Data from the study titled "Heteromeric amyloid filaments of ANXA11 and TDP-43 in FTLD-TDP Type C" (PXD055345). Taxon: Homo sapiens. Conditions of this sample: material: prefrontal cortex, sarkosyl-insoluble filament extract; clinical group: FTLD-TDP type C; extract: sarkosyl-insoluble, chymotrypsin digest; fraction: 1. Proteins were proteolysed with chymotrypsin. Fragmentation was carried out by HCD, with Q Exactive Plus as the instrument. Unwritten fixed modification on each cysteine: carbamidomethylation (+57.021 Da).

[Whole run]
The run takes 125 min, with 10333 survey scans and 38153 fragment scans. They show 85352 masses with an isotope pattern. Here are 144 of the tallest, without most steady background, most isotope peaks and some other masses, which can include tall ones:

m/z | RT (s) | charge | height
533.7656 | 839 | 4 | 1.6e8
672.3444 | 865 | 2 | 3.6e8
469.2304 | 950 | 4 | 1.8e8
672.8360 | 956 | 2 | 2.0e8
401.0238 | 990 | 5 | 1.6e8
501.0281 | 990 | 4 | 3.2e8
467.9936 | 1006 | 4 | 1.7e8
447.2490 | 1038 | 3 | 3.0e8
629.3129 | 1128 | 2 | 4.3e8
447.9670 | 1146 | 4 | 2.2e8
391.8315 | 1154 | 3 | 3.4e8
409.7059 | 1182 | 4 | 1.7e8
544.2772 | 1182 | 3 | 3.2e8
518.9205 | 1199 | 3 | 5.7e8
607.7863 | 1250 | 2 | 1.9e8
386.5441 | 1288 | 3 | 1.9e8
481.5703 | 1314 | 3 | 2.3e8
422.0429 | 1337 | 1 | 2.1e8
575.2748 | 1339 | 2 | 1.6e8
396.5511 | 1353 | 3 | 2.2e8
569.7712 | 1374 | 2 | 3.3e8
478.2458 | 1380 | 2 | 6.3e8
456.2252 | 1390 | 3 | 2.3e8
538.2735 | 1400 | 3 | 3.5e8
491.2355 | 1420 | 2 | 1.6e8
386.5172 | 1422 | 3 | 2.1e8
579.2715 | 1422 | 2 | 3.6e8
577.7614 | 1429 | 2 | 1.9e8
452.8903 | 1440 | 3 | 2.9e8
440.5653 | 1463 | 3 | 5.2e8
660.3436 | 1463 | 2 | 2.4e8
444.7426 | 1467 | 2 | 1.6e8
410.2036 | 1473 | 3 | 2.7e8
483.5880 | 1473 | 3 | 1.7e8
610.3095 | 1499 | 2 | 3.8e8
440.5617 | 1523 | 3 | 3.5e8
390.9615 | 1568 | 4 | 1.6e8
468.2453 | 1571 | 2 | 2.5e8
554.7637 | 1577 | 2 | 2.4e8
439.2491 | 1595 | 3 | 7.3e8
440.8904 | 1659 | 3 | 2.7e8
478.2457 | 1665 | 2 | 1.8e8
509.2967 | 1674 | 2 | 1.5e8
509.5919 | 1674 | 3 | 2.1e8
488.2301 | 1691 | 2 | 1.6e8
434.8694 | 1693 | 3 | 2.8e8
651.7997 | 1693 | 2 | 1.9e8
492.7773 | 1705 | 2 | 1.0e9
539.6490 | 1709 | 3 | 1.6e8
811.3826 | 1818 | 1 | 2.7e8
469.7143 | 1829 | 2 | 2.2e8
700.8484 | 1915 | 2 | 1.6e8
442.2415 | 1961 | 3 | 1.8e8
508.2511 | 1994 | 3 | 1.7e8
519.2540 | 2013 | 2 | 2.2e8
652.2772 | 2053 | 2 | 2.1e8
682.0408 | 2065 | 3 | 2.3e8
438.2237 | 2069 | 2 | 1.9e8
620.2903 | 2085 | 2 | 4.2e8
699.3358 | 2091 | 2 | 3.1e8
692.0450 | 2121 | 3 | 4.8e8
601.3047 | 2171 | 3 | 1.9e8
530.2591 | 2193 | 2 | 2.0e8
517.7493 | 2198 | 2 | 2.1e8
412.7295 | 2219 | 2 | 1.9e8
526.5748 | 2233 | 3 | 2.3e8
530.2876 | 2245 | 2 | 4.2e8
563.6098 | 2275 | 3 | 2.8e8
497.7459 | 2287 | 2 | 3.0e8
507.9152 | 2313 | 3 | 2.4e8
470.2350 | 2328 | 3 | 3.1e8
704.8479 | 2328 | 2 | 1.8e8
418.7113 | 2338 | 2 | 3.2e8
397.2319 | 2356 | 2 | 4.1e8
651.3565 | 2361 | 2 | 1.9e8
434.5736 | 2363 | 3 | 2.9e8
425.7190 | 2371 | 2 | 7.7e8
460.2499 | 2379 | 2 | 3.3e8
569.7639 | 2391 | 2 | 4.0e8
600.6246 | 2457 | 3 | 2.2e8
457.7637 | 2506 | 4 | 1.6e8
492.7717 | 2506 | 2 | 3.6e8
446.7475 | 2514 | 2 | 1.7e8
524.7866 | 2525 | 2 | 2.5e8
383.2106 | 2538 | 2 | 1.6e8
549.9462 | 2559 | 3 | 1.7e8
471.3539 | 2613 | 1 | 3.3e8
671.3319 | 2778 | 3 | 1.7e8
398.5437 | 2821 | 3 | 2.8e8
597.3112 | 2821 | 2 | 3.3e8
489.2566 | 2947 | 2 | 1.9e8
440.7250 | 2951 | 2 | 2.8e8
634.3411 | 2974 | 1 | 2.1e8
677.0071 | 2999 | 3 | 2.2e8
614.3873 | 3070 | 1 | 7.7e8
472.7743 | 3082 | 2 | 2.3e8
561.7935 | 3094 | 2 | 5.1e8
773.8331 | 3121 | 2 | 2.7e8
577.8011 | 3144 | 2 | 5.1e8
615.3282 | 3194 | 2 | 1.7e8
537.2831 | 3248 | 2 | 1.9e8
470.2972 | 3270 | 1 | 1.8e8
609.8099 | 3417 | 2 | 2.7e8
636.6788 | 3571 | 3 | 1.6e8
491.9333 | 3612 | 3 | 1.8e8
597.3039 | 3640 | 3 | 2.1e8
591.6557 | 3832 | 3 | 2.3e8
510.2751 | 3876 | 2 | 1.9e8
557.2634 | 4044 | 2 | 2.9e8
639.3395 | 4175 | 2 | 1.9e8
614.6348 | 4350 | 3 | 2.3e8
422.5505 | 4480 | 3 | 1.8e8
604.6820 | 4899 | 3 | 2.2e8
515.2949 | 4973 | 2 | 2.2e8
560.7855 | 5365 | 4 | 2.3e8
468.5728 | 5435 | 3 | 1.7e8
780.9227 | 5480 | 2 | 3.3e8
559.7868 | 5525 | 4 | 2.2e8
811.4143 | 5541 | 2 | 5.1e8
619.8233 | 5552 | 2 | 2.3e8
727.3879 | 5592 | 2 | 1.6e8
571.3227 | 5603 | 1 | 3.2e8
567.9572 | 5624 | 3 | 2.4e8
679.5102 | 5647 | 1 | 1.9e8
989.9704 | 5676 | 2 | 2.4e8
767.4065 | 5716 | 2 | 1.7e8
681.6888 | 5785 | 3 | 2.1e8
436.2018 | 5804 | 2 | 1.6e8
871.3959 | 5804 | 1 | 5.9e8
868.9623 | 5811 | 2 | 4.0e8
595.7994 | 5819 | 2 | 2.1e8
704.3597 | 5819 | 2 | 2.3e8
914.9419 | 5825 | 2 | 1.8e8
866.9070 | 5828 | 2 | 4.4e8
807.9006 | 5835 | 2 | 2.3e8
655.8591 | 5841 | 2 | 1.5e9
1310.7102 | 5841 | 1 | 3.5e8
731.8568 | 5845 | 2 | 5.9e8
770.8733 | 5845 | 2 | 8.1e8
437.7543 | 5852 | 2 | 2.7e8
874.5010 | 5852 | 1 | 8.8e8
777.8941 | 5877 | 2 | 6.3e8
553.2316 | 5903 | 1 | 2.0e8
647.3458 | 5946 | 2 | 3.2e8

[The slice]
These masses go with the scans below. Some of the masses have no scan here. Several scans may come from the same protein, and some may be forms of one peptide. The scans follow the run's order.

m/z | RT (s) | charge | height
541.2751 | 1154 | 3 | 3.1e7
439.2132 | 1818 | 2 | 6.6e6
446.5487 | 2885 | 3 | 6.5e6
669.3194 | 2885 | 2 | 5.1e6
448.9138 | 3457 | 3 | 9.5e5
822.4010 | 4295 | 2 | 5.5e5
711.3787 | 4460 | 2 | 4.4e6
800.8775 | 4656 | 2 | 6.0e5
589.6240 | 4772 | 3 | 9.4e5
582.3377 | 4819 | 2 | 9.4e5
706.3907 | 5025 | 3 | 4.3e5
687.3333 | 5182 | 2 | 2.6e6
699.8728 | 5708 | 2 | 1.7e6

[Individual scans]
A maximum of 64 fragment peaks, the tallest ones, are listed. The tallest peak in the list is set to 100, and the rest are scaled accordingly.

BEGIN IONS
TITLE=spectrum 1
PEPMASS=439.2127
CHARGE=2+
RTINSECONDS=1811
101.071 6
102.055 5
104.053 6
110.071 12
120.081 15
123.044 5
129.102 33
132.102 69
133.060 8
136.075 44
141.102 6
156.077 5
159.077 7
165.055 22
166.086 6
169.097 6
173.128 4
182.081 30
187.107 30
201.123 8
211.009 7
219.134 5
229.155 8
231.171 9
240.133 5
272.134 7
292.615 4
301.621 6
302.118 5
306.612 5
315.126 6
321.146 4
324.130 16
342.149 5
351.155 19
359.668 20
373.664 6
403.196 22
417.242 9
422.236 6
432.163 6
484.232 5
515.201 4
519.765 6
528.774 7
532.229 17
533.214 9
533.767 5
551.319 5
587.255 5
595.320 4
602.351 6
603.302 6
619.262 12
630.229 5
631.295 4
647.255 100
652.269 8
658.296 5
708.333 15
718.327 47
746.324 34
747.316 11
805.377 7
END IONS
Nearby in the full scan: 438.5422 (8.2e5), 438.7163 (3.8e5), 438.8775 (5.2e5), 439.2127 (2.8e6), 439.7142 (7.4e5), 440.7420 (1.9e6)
Hits:
1) DCRTNVL, 99%
Interpreted peaks: 132.102 -> y1; 231.171 -> y2; 315.126 -> b5-H2O++; 324.130 -> b5++; 373.664 -> b6++; 432.163 -> b3; 515.201 -> b4-H2O; 532.229 -> int(CRTN); 533.214 -> b4; 602.351 -> y5; 619.262 -> a5; 630.229 -> b5-NH3; 647.255 -> b5; 718.327 -> a6; 746.324 -> b6

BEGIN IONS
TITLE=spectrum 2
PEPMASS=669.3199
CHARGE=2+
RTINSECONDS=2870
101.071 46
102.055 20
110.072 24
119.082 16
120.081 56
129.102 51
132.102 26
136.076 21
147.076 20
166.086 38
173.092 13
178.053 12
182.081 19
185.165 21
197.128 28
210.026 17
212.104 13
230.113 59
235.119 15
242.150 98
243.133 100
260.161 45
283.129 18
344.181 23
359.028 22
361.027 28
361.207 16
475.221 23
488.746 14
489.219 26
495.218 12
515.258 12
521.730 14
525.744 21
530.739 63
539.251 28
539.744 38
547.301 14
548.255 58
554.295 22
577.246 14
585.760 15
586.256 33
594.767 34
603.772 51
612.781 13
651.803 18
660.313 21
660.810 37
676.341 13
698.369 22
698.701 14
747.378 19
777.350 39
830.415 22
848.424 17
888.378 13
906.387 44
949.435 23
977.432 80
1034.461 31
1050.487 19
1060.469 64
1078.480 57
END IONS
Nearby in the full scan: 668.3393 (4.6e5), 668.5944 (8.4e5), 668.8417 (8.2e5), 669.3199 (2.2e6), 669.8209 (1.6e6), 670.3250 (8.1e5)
Hits:
1) DDKRFDEATQL, 99%
Interpreted peaks: 101.071 -> immonium Q; 102.055 -> immonium E; 120.081 -> immonium F; 132.102 -> y1; 173.092 -> int(AT); 212.104 -> int(TQ-H2O); 230.113 -> int(TQ); 242.150 -> y2-H2O; 243.133 -> y2-NH3; 260.161 -> y2; 344.181 -> y3-NH3; 361.207 -> y3; 489.219 -> b8++; 515.258 -> b4; 530.739 -> b9-H2O++; 539.744 -> b9++; 547.301 -> int(DKRF); 554.295 -> y9++; 594.767 -> b10-H2O++; 603.772 -> b10++; 660.313 -> p-H2O++; 660.810 -> p-NH3++; 777.350 -> b6; 888.378 -> b7-H2O; 906.387 -> b7; 949.435 -> a8; 977.432 -> b8; 1050.487 -> a9; 1060.469 -> b9-H2O; 1078.480 -> b9

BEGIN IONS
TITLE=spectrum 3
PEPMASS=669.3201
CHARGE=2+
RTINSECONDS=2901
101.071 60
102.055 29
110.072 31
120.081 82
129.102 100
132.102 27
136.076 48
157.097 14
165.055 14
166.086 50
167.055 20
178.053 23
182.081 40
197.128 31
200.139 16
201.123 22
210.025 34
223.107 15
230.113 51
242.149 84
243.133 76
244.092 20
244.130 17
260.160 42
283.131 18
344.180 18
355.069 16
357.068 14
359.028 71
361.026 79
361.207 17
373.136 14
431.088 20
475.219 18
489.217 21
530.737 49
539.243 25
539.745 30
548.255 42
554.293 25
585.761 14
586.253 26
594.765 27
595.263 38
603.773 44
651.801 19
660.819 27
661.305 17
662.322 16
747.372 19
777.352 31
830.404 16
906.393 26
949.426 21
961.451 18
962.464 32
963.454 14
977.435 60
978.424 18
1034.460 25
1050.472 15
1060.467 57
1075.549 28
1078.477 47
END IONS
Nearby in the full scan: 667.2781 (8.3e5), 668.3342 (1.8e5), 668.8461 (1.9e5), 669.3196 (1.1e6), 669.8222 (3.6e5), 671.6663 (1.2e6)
The same precursor as scan 2. The peaks in common include that scan's b8++, b9, b9++, b10++, y1, y2, y3 and y9++.
Hits:
1) DDKRFDEATQL, 99%
Interpreted peaks: 101.071 -> immonium Q; 102.055 -> immonium E; 120.081 -> immonium F; 132.102 -> y1; 242.149 -> y2-H2O; 243.133 -> y2-NH3; 260.160 -> y2; 344.180 -> y3-NH3; 361.207 -> y3; 489.217 -> b8++; 530.737 -> b9-H2O++; 539.745 -> b9++; 554.293 -> y9++; 594.765 -> b10-H2O++; 595.263 -> b10-NH3++; 603.773 -> b10++; 662.322 -> b5; 777.352 -> b6; 906.393 -> b7; 962.464 -> y8-NH3; 977.435 -> b8; 1060.467 -> b9-H2O; 1078.477 -> b9

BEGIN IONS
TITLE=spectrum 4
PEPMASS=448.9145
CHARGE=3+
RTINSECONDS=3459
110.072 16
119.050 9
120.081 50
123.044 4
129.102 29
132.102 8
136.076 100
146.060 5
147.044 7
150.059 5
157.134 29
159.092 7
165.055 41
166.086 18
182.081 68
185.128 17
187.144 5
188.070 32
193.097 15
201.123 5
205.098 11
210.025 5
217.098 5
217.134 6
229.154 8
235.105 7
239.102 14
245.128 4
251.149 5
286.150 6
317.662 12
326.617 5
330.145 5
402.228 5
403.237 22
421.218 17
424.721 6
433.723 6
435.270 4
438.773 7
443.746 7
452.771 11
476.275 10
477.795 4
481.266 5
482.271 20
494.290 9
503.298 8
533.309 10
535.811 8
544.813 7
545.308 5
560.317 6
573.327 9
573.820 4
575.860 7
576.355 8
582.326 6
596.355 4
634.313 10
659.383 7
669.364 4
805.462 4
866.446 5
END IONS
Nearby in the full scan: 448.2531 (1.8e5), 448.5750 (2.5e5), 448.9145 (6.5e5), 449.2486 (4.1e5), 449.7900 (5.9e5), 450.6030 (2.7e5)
Hits:
1) AILHVRDVTTGY, 99%
Interpreted peaks: 110.072 -> immonium H; 136.076 -> immonium Y; 157.134 -> a2; 182.081 -> y1; 185.128 -> b2; 201.123 -> int(VT); 239.102 -> y2; 251.149 -> int(LH); 403.237 -> b7++; 435.270 -> b4; 452.771 -> b8++; 494.290 -> b9-H2O++; 503.298 -> b9++; 544.813 -> b10-H2O++; 545.308 -> b10-NH3++; 573.327 -> b11-H2O++; 573.820 -> b11-NH3++; 582.326 -> b11++; 805.462 -> b7

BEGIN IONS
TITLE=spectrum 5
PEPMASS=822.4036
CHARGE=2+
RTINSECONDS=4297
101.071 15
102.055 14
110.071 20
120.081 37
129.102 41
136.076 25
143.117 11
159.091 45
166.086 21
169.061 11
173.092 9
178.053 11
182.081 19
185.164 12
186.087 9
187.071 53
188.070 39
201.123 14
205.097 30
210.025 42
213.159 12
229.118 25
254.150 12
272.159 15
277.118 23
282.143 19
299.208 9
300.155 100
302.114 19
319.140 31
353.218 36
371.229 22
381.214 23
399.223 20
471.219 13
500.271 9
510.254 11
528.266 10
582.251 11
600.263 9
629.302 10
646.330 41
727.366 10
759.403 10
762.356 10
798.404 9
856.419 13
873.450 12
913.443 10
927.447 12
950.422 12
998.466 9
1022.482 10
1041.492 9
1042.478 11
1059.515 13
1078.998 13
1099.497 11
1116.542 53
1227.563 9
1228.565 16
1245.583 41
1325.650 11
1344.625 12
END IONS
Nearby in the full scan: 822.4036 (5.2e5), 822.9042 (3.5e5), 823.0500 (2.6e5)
Hits:
1) EGLVEGGENIKQANW, 99%
Interpreted peaks: 101.071 -> immonium Q; 102.055 -> a1; 159.091 -> immonium W; 169.061 -> b2-H2O; 185.164 -> int(LV-CO); 186.087 -> int(AN); 187.071 -> b2; 201.123 -> int(VE-CO); 205.097 -> y1; 213.159 -> int(LV); 229.118 -> int(VE); 272.159 -> a3; 282.143 -> b3-H2O; 300.155 -> b3; 302.114 -> y2-NH3; 319.140 -> y2; 371.229 -> a4; 381.214 -> b4-H2O; 399.223 -> b4; 500.271 -> a5; 510.254 -> b5-H2O; 528.266 -> b5; 629.302 -> y5-NH3; 646.330 -> y5; 873.450 -> y7; 1059.515 -> y9; 1116.542 -> y10; 1227.563 -> y11-H2O; 1228.565 -> y11-NH3; 1245.583 -> y11

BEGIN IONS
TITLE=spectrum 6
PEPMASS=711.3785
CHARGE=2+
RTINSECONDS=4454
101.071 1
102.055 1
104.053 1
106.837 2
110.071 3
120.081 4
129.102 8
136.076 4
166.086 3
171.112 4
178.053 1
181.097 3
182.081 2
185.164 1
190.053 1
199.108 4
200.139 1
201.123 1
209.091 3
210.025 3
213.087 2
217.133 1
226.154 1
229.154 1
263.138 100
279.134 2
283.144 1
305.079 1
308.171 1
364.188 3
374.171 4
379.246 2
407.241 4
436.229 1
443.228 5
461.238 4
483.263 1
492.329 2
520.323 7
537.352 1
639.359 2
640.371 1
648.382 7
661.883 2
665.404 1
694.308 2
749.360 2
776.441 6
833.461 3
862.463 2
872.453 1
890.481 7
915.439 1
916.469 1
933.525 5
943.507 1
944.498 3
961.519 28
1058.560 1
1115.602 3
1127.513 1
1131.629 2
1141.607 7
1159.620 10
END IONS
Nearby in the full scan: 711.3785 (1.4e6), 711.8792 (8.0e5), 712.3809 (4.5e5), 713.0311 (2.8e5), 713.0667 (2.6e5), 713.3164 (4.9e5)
Hits:
1) VLGHLQQGGAPTPF, 99%
Interpreted peaks: 101.071 -> immonium Q; 110.071 -> immonium H; 120.081 -> immonium F; 166.086 -> y1; 171.112 -> int(LG); 181.097 -> int(PT-H2O); 185.164 -> a2; 199.108 -> int(PT); 263.138 -> y2; 308.171 -> int(LGH); 364.188 -> y3; 379.246 -> a4; 407.241 -> b4; 436.229 -> int(GHLQ); 443.228 -> y4-H2O; 461.238 -> y4; 492.329 -> a5; 520.323 -> b5; 648.382 -> b6; 776.441 -> b7; 833.461 -> b8; 890.481 -> b9; 933.525 -> a10; 943.507 -> b10-H2O; 944.498 -> b10-NH3; 961.519 -> b10; 1131.629 -> a12; 1141.607 -> b12-H2O; 1159.620 -> b12

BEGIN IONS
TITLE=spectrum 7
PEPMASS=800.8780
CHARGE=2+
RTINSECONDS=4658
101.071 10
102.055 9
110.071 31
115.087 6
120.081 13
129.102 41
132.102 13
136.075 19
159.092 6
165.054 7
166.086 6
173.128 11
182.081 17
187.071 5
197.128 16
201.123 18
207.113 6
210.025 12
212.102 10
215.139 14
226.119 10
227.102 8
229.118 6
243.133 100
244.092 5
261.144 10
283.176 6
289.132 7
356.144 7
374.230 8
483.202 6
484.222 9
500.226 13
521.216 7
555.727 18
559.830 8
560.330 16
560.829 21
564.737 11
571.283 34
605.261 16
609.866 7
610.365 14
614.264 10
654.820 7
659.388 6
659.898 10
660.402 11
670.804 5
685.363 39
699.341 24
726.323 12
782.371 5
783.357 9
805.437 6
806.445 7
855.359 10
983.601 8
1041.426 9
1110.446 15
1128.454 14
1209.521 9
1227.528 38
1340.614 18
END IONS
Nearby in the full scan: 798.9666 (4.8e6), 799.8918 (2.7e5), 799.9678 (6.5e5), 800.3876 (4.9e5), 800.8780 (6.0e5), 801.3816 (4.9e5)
Hits:
1) KCPNPEEGESVLEL, 99%
Interpreted peaks: 102.055 -> immonium E; 132.102 -> y1; 187.071 -> int(EG); 212.102 -> int(PN); 227.102 -> int(PE); 243.133 -> y2-H2O; 261.144 -> y2; 289.132 -> b2; 356.144 -> int(PEE); 374.230 -> y3; 483.202 -> b4-NH3; 500.226 -> b4; 521.216 -> b9++; 555.727 -> b10-H2O++; 560.330 -> y5; 564.737 -> b10++; 605.261 -> b11-H2O++; 614.264 -> b11++; 670.804 -> b12++; 726.323 -> b6; 855.359 -> b7; 1041.426 -> b9; 1110.446 -> b10-H2O; 1128.454 -> b10; 1209.521 -> b11-H2O; 1227.528 -> b11; 1340.614 -> b12

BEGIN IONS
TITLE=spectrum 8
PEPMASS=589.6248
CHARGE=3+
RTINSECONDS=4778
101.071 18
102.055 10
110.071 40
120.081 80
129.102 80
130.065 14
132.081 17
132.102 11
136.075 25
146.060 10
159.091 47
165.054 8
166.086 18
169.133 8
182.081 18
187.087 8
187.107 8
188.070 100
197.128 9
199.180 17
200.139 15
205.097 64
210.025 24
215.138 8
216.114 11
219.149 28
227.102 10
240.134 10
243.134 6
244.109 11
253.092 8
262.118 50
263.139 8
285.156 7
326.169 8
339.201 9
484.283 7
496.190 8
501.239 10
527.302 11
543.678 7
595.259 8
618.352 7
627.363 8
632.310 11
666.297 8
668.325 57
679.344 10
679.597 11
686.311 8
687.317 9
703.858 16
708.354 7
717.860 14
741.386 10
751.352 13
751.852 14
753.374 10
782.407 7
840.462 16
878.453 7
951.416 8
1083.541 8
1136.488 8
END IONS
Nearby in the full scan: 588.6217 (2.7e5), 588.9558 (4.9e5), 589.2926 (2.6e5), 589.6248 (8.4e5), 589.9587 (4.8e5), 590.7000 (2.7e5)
Hits:
1) AKGQVQEVGWHDVAGW, 99%
Interpreted peaks: 101.071 -> immonium Q; 102.055 -> immonium E; 110.071 -> immonium H; 120.081 -> b3-H2O++; 159.091 -> immonium W; 187.087 -> y1-H2O; 200.139 -> b2; 205.097 -> y1; 240.134 -> b3-NH3; 244.109 -> y2-H2O; 262.118 -> y2; 285.156 -> int(GQV); 484.283 -> b5; 496.190 -> int(GWHD); 666.297 -> y6-H2O; 668.325 -> b12++; 717.860 -> b13++; 741.386 -> b7; 753.374 -> b14++; 840.462 -> b8

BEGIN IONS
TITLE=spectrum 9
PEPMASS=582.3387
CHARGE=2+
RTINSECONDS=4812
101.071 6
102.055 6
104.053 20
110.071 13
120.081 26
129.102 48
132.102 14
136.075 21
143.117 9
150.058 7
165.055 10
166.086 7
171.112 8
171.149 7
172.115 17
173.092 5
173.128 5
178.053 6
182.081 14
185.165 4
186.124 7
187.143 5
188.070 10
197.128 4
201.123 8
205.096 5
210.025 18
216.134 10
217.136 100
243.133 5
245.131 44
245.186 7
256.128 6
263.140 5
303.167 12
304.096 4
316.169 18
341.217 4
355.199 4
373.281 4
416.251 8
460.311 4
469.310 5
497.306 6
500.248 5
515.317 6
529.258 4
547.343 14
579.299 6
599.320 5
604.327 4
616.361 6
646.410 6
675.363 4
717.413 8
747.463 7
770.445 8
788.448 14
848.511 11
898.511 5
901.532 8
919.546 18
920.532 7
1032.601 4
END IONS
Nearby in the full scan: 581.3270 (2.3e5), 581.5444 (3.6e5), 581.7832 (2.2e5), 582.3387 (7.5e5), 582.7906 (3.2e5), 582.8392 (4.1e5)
Hits:
1) MLATTVSSKIL, 99%
Interpreted peaks: 104.053 -> immonium M; 132.102 -> y1; 173.092 -> int(AT); 173.128 -> int(TV-CO); 201.123 -> int(TV); 216.134 -> int(SK); 217.136 -> a2; 245.131 -> b2; 245.186 -> y2; 303.167 -> int(SSK); 316.169 -> b3; 373.281 -> y3; 416.251 -> y8-NH3++; 460.311 -> y4; 500.248 -> b5-H2O; 547.343 -> y5; 599.320 -> b6-H2O; 646.410 -> y6; 747.463 -> y7; 848.511 -> y8; 901.532 -> y9-H2O; 919.546 -> y9

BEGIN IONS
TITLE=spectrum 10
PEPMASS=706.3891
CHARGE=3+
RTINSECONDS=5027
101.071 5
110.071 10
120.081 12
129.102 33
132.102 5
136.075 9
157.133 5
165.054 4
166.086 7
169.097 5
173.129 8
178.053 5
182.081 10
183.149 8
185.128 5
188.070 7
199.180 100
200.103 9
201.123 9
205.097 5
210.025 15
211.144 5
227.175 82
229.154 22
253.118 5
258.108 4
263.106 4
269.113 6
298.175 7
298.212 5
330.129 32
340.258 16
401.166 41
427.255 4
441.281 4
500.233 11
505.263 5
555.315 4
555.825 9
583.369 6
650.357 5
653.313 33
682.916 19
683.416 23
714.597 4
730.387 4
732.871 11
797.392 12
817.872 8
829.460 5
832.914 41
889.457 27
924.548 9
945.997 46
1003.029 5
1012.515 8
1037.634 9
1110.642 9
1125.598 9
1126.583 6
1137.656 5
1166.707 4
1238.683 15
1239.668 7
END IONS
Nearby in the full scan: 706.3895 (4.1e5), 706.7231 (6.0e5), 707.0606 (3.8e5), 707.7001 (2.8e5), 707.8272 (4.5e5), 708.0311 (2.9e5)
Hits:
1) IIIIAEGAIDRNGKPISSSY, 90%
Interpreted peaks: 136.075 -> immonium Y; 157.133 -> int(IA-CO); 173.129 -> int(IS-CO); 182.081 -> y1; 183.149 -> int(PI-CO); 185.128 -> int(IA); 199.180 -> a2; 201.123 -> int(IS); 211.144 -> int(PI); 227.175 -> b2; 258.108 -> int(AEG); 269.113 -> y2; 298.175 -> int(PIS); 298.212 -> int(IIA); 340.258 -> b3; 427.255 -> int(IIAE); 653.313 -> y6; 732.871 -> y14++; 797.392 -> y15++; 832.914 -> y16++; 889.457 -> y17++; 945.997 -> y18++

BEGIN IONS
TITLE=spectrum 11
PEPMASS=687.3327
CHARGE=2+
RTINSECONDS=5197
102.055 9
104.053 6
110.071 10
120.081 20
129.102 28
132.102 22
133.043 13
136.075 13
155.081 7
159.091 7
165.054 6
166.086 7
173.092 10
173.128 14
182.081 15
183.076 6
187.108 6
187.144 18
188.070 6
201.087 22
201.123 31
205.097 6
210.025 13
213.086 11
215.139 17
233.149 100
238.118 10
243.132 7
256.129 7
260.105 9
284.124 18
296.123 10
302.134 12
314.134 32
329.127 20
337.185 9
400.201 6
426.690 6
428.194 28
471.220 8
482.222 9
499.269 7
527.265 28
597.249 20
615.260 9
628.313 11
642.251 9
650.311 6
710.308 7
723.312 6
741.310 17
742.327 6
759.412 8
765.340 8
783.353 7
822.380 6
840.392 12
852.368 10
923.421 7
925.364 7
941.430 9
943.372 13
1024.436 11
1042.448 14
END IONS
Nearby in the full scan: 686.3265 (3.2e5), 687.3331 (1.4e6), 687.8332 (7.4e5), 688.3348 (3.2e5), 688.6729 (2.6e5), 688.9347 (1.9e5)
Hits:
1) EATPDTPACVVTL, 99%
Interpreted peaks: 102.055 -> a1; 132.102 -> y1; 133.043 -> immonium C(cam); 173.092 -> a2; 183.076 -> b2-H2O; 201.087 -> b2; 215.139 -> y2-H2O; 233.149 -> y2; 284.124 -> b3-H2O; 296.123 -> int(TPD-H2O); 302.134 -> b3; 314.134 -> int(TPD); 329.127 -> int(PAC); 428.194 -> int(PACV); 482.222 -> int(PDTPA); 527.265 -> int(PACVV); 597.249 -> b6-H2O; 615.260 -> b6; 628.313 -> int(PACVVT); 642.251 -> int(PDTPAC); 759.412 -> y7; 765.340 -> b8-H2O; 783.353 -> b8; 925.364 -> b9-H2O; 943.372 -> b9; 1024.436 -> b10-H2O; 1042.448 -> b10

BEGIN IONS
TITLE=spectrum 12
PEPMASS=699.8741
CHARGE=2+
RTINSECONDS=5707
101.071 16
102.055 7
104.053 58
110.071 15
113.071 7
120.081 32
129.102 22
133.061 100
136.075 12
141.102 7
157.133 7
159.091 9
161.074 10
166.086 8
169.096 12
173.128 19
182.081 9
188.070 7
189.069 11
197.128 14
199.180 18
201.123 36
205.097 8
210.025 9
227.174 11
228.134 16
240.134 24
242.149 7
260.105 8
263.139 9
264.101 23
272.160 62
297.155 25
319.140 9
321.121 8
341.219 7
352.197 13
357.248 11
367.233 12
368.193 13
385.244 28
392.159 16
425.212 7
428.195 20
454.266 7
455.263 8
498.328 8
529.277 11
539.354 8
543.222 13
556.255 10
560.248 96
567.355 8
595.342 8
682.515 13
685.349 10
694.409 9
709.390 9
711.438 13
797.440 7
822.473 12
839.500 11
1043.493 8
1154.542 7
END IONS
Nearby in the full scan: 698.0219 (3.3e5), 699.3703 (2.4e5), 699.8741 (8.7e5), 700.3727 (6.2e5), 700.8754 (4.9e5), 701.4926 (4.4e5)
Hits:
1) SLAILNVGAPAAGMN, 99%
Interpreted peaks: 104.053 -> immonium M; 133.061 -> y1; 141.102 -> int(AP-CO); 161.074 -> int(GM-CO); 169.096 -> int(AP); 173.128 -> a2; 189.069 -> int(GM); 199.180 -> int(IL-CO); 201.123 -> b2; 227.174 -> int(IL); 228.134 -> int(LN); 240.134 -> int(APA); 260.105 -> int(AGM); 264.101 -> y2; 272.160 -> b3; 297.155 -> int(GAPA); 321.121 -> y3; 341.219 -> int(ILN); 357.248 -> a4; 367.233 -> b4-H2O; 385.244 -> b4; 392.159 -> y4; 428.195 -> int(PAAGM); 498.328 -> b5; 543.222 -> y6-NH3; 560.248 -> y6; 595.342 -> b6-NH3; 694.409 -> b7-NH3; 711.438 -> b7; 822.473 -> b9-NH3; 839.500 -> b9

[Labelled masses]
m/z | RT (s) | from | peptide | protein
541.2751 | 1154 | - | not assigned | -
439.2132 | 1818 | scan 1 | DCRTNVL | PFKL
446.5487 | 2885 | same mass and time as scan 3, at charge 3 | DDKRFDEATQL | PFKL
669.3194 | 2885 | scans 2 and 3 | DDKRFDEATQL | PFKL
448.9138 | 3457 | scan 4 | AILHVRDVTTGY | PGM2L1
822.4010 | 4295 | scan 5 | EGLVEGGENIKQANW | PFKL
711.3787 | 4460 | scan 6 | VLGHLQQGGAPTPF | PFKL
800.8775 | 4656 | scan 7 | KCPNPEEGESVLEL | PGM2L1
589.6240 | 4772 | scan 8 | AKGQVQEVGWHDVAGW | PFKL
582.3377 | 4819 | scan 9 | MLATTVSSKIL | PGM2L1
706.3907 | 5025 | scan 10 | IIIIAEGAIDRNGKPISSSY | PFKL
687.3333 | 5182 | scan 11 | EATPDTPACVVTL | PFKL
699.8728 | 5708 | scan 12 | SLAILNVGAPAAGMN | PFKL

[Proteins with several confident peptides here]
- Scans 1, 2, 3, 5, 6, 8, 10, 11 and 12: 8 peptides of ATP-dependent 6-phosphofructokinase, liver type (PFKL, P17858). These scans cover residues 56-70, 259-278, 326-338, 363-373, 401-415, 443-458 and 652-670 of its 780 residues.
- Scans 4, 7 and 9: 3 peptides of Glucose 1,6-bisphosphate synthase (PGM2L1, Q6PCE3). These scans cover residues 302-315, 384-394 and 524-535 of its 622 residues.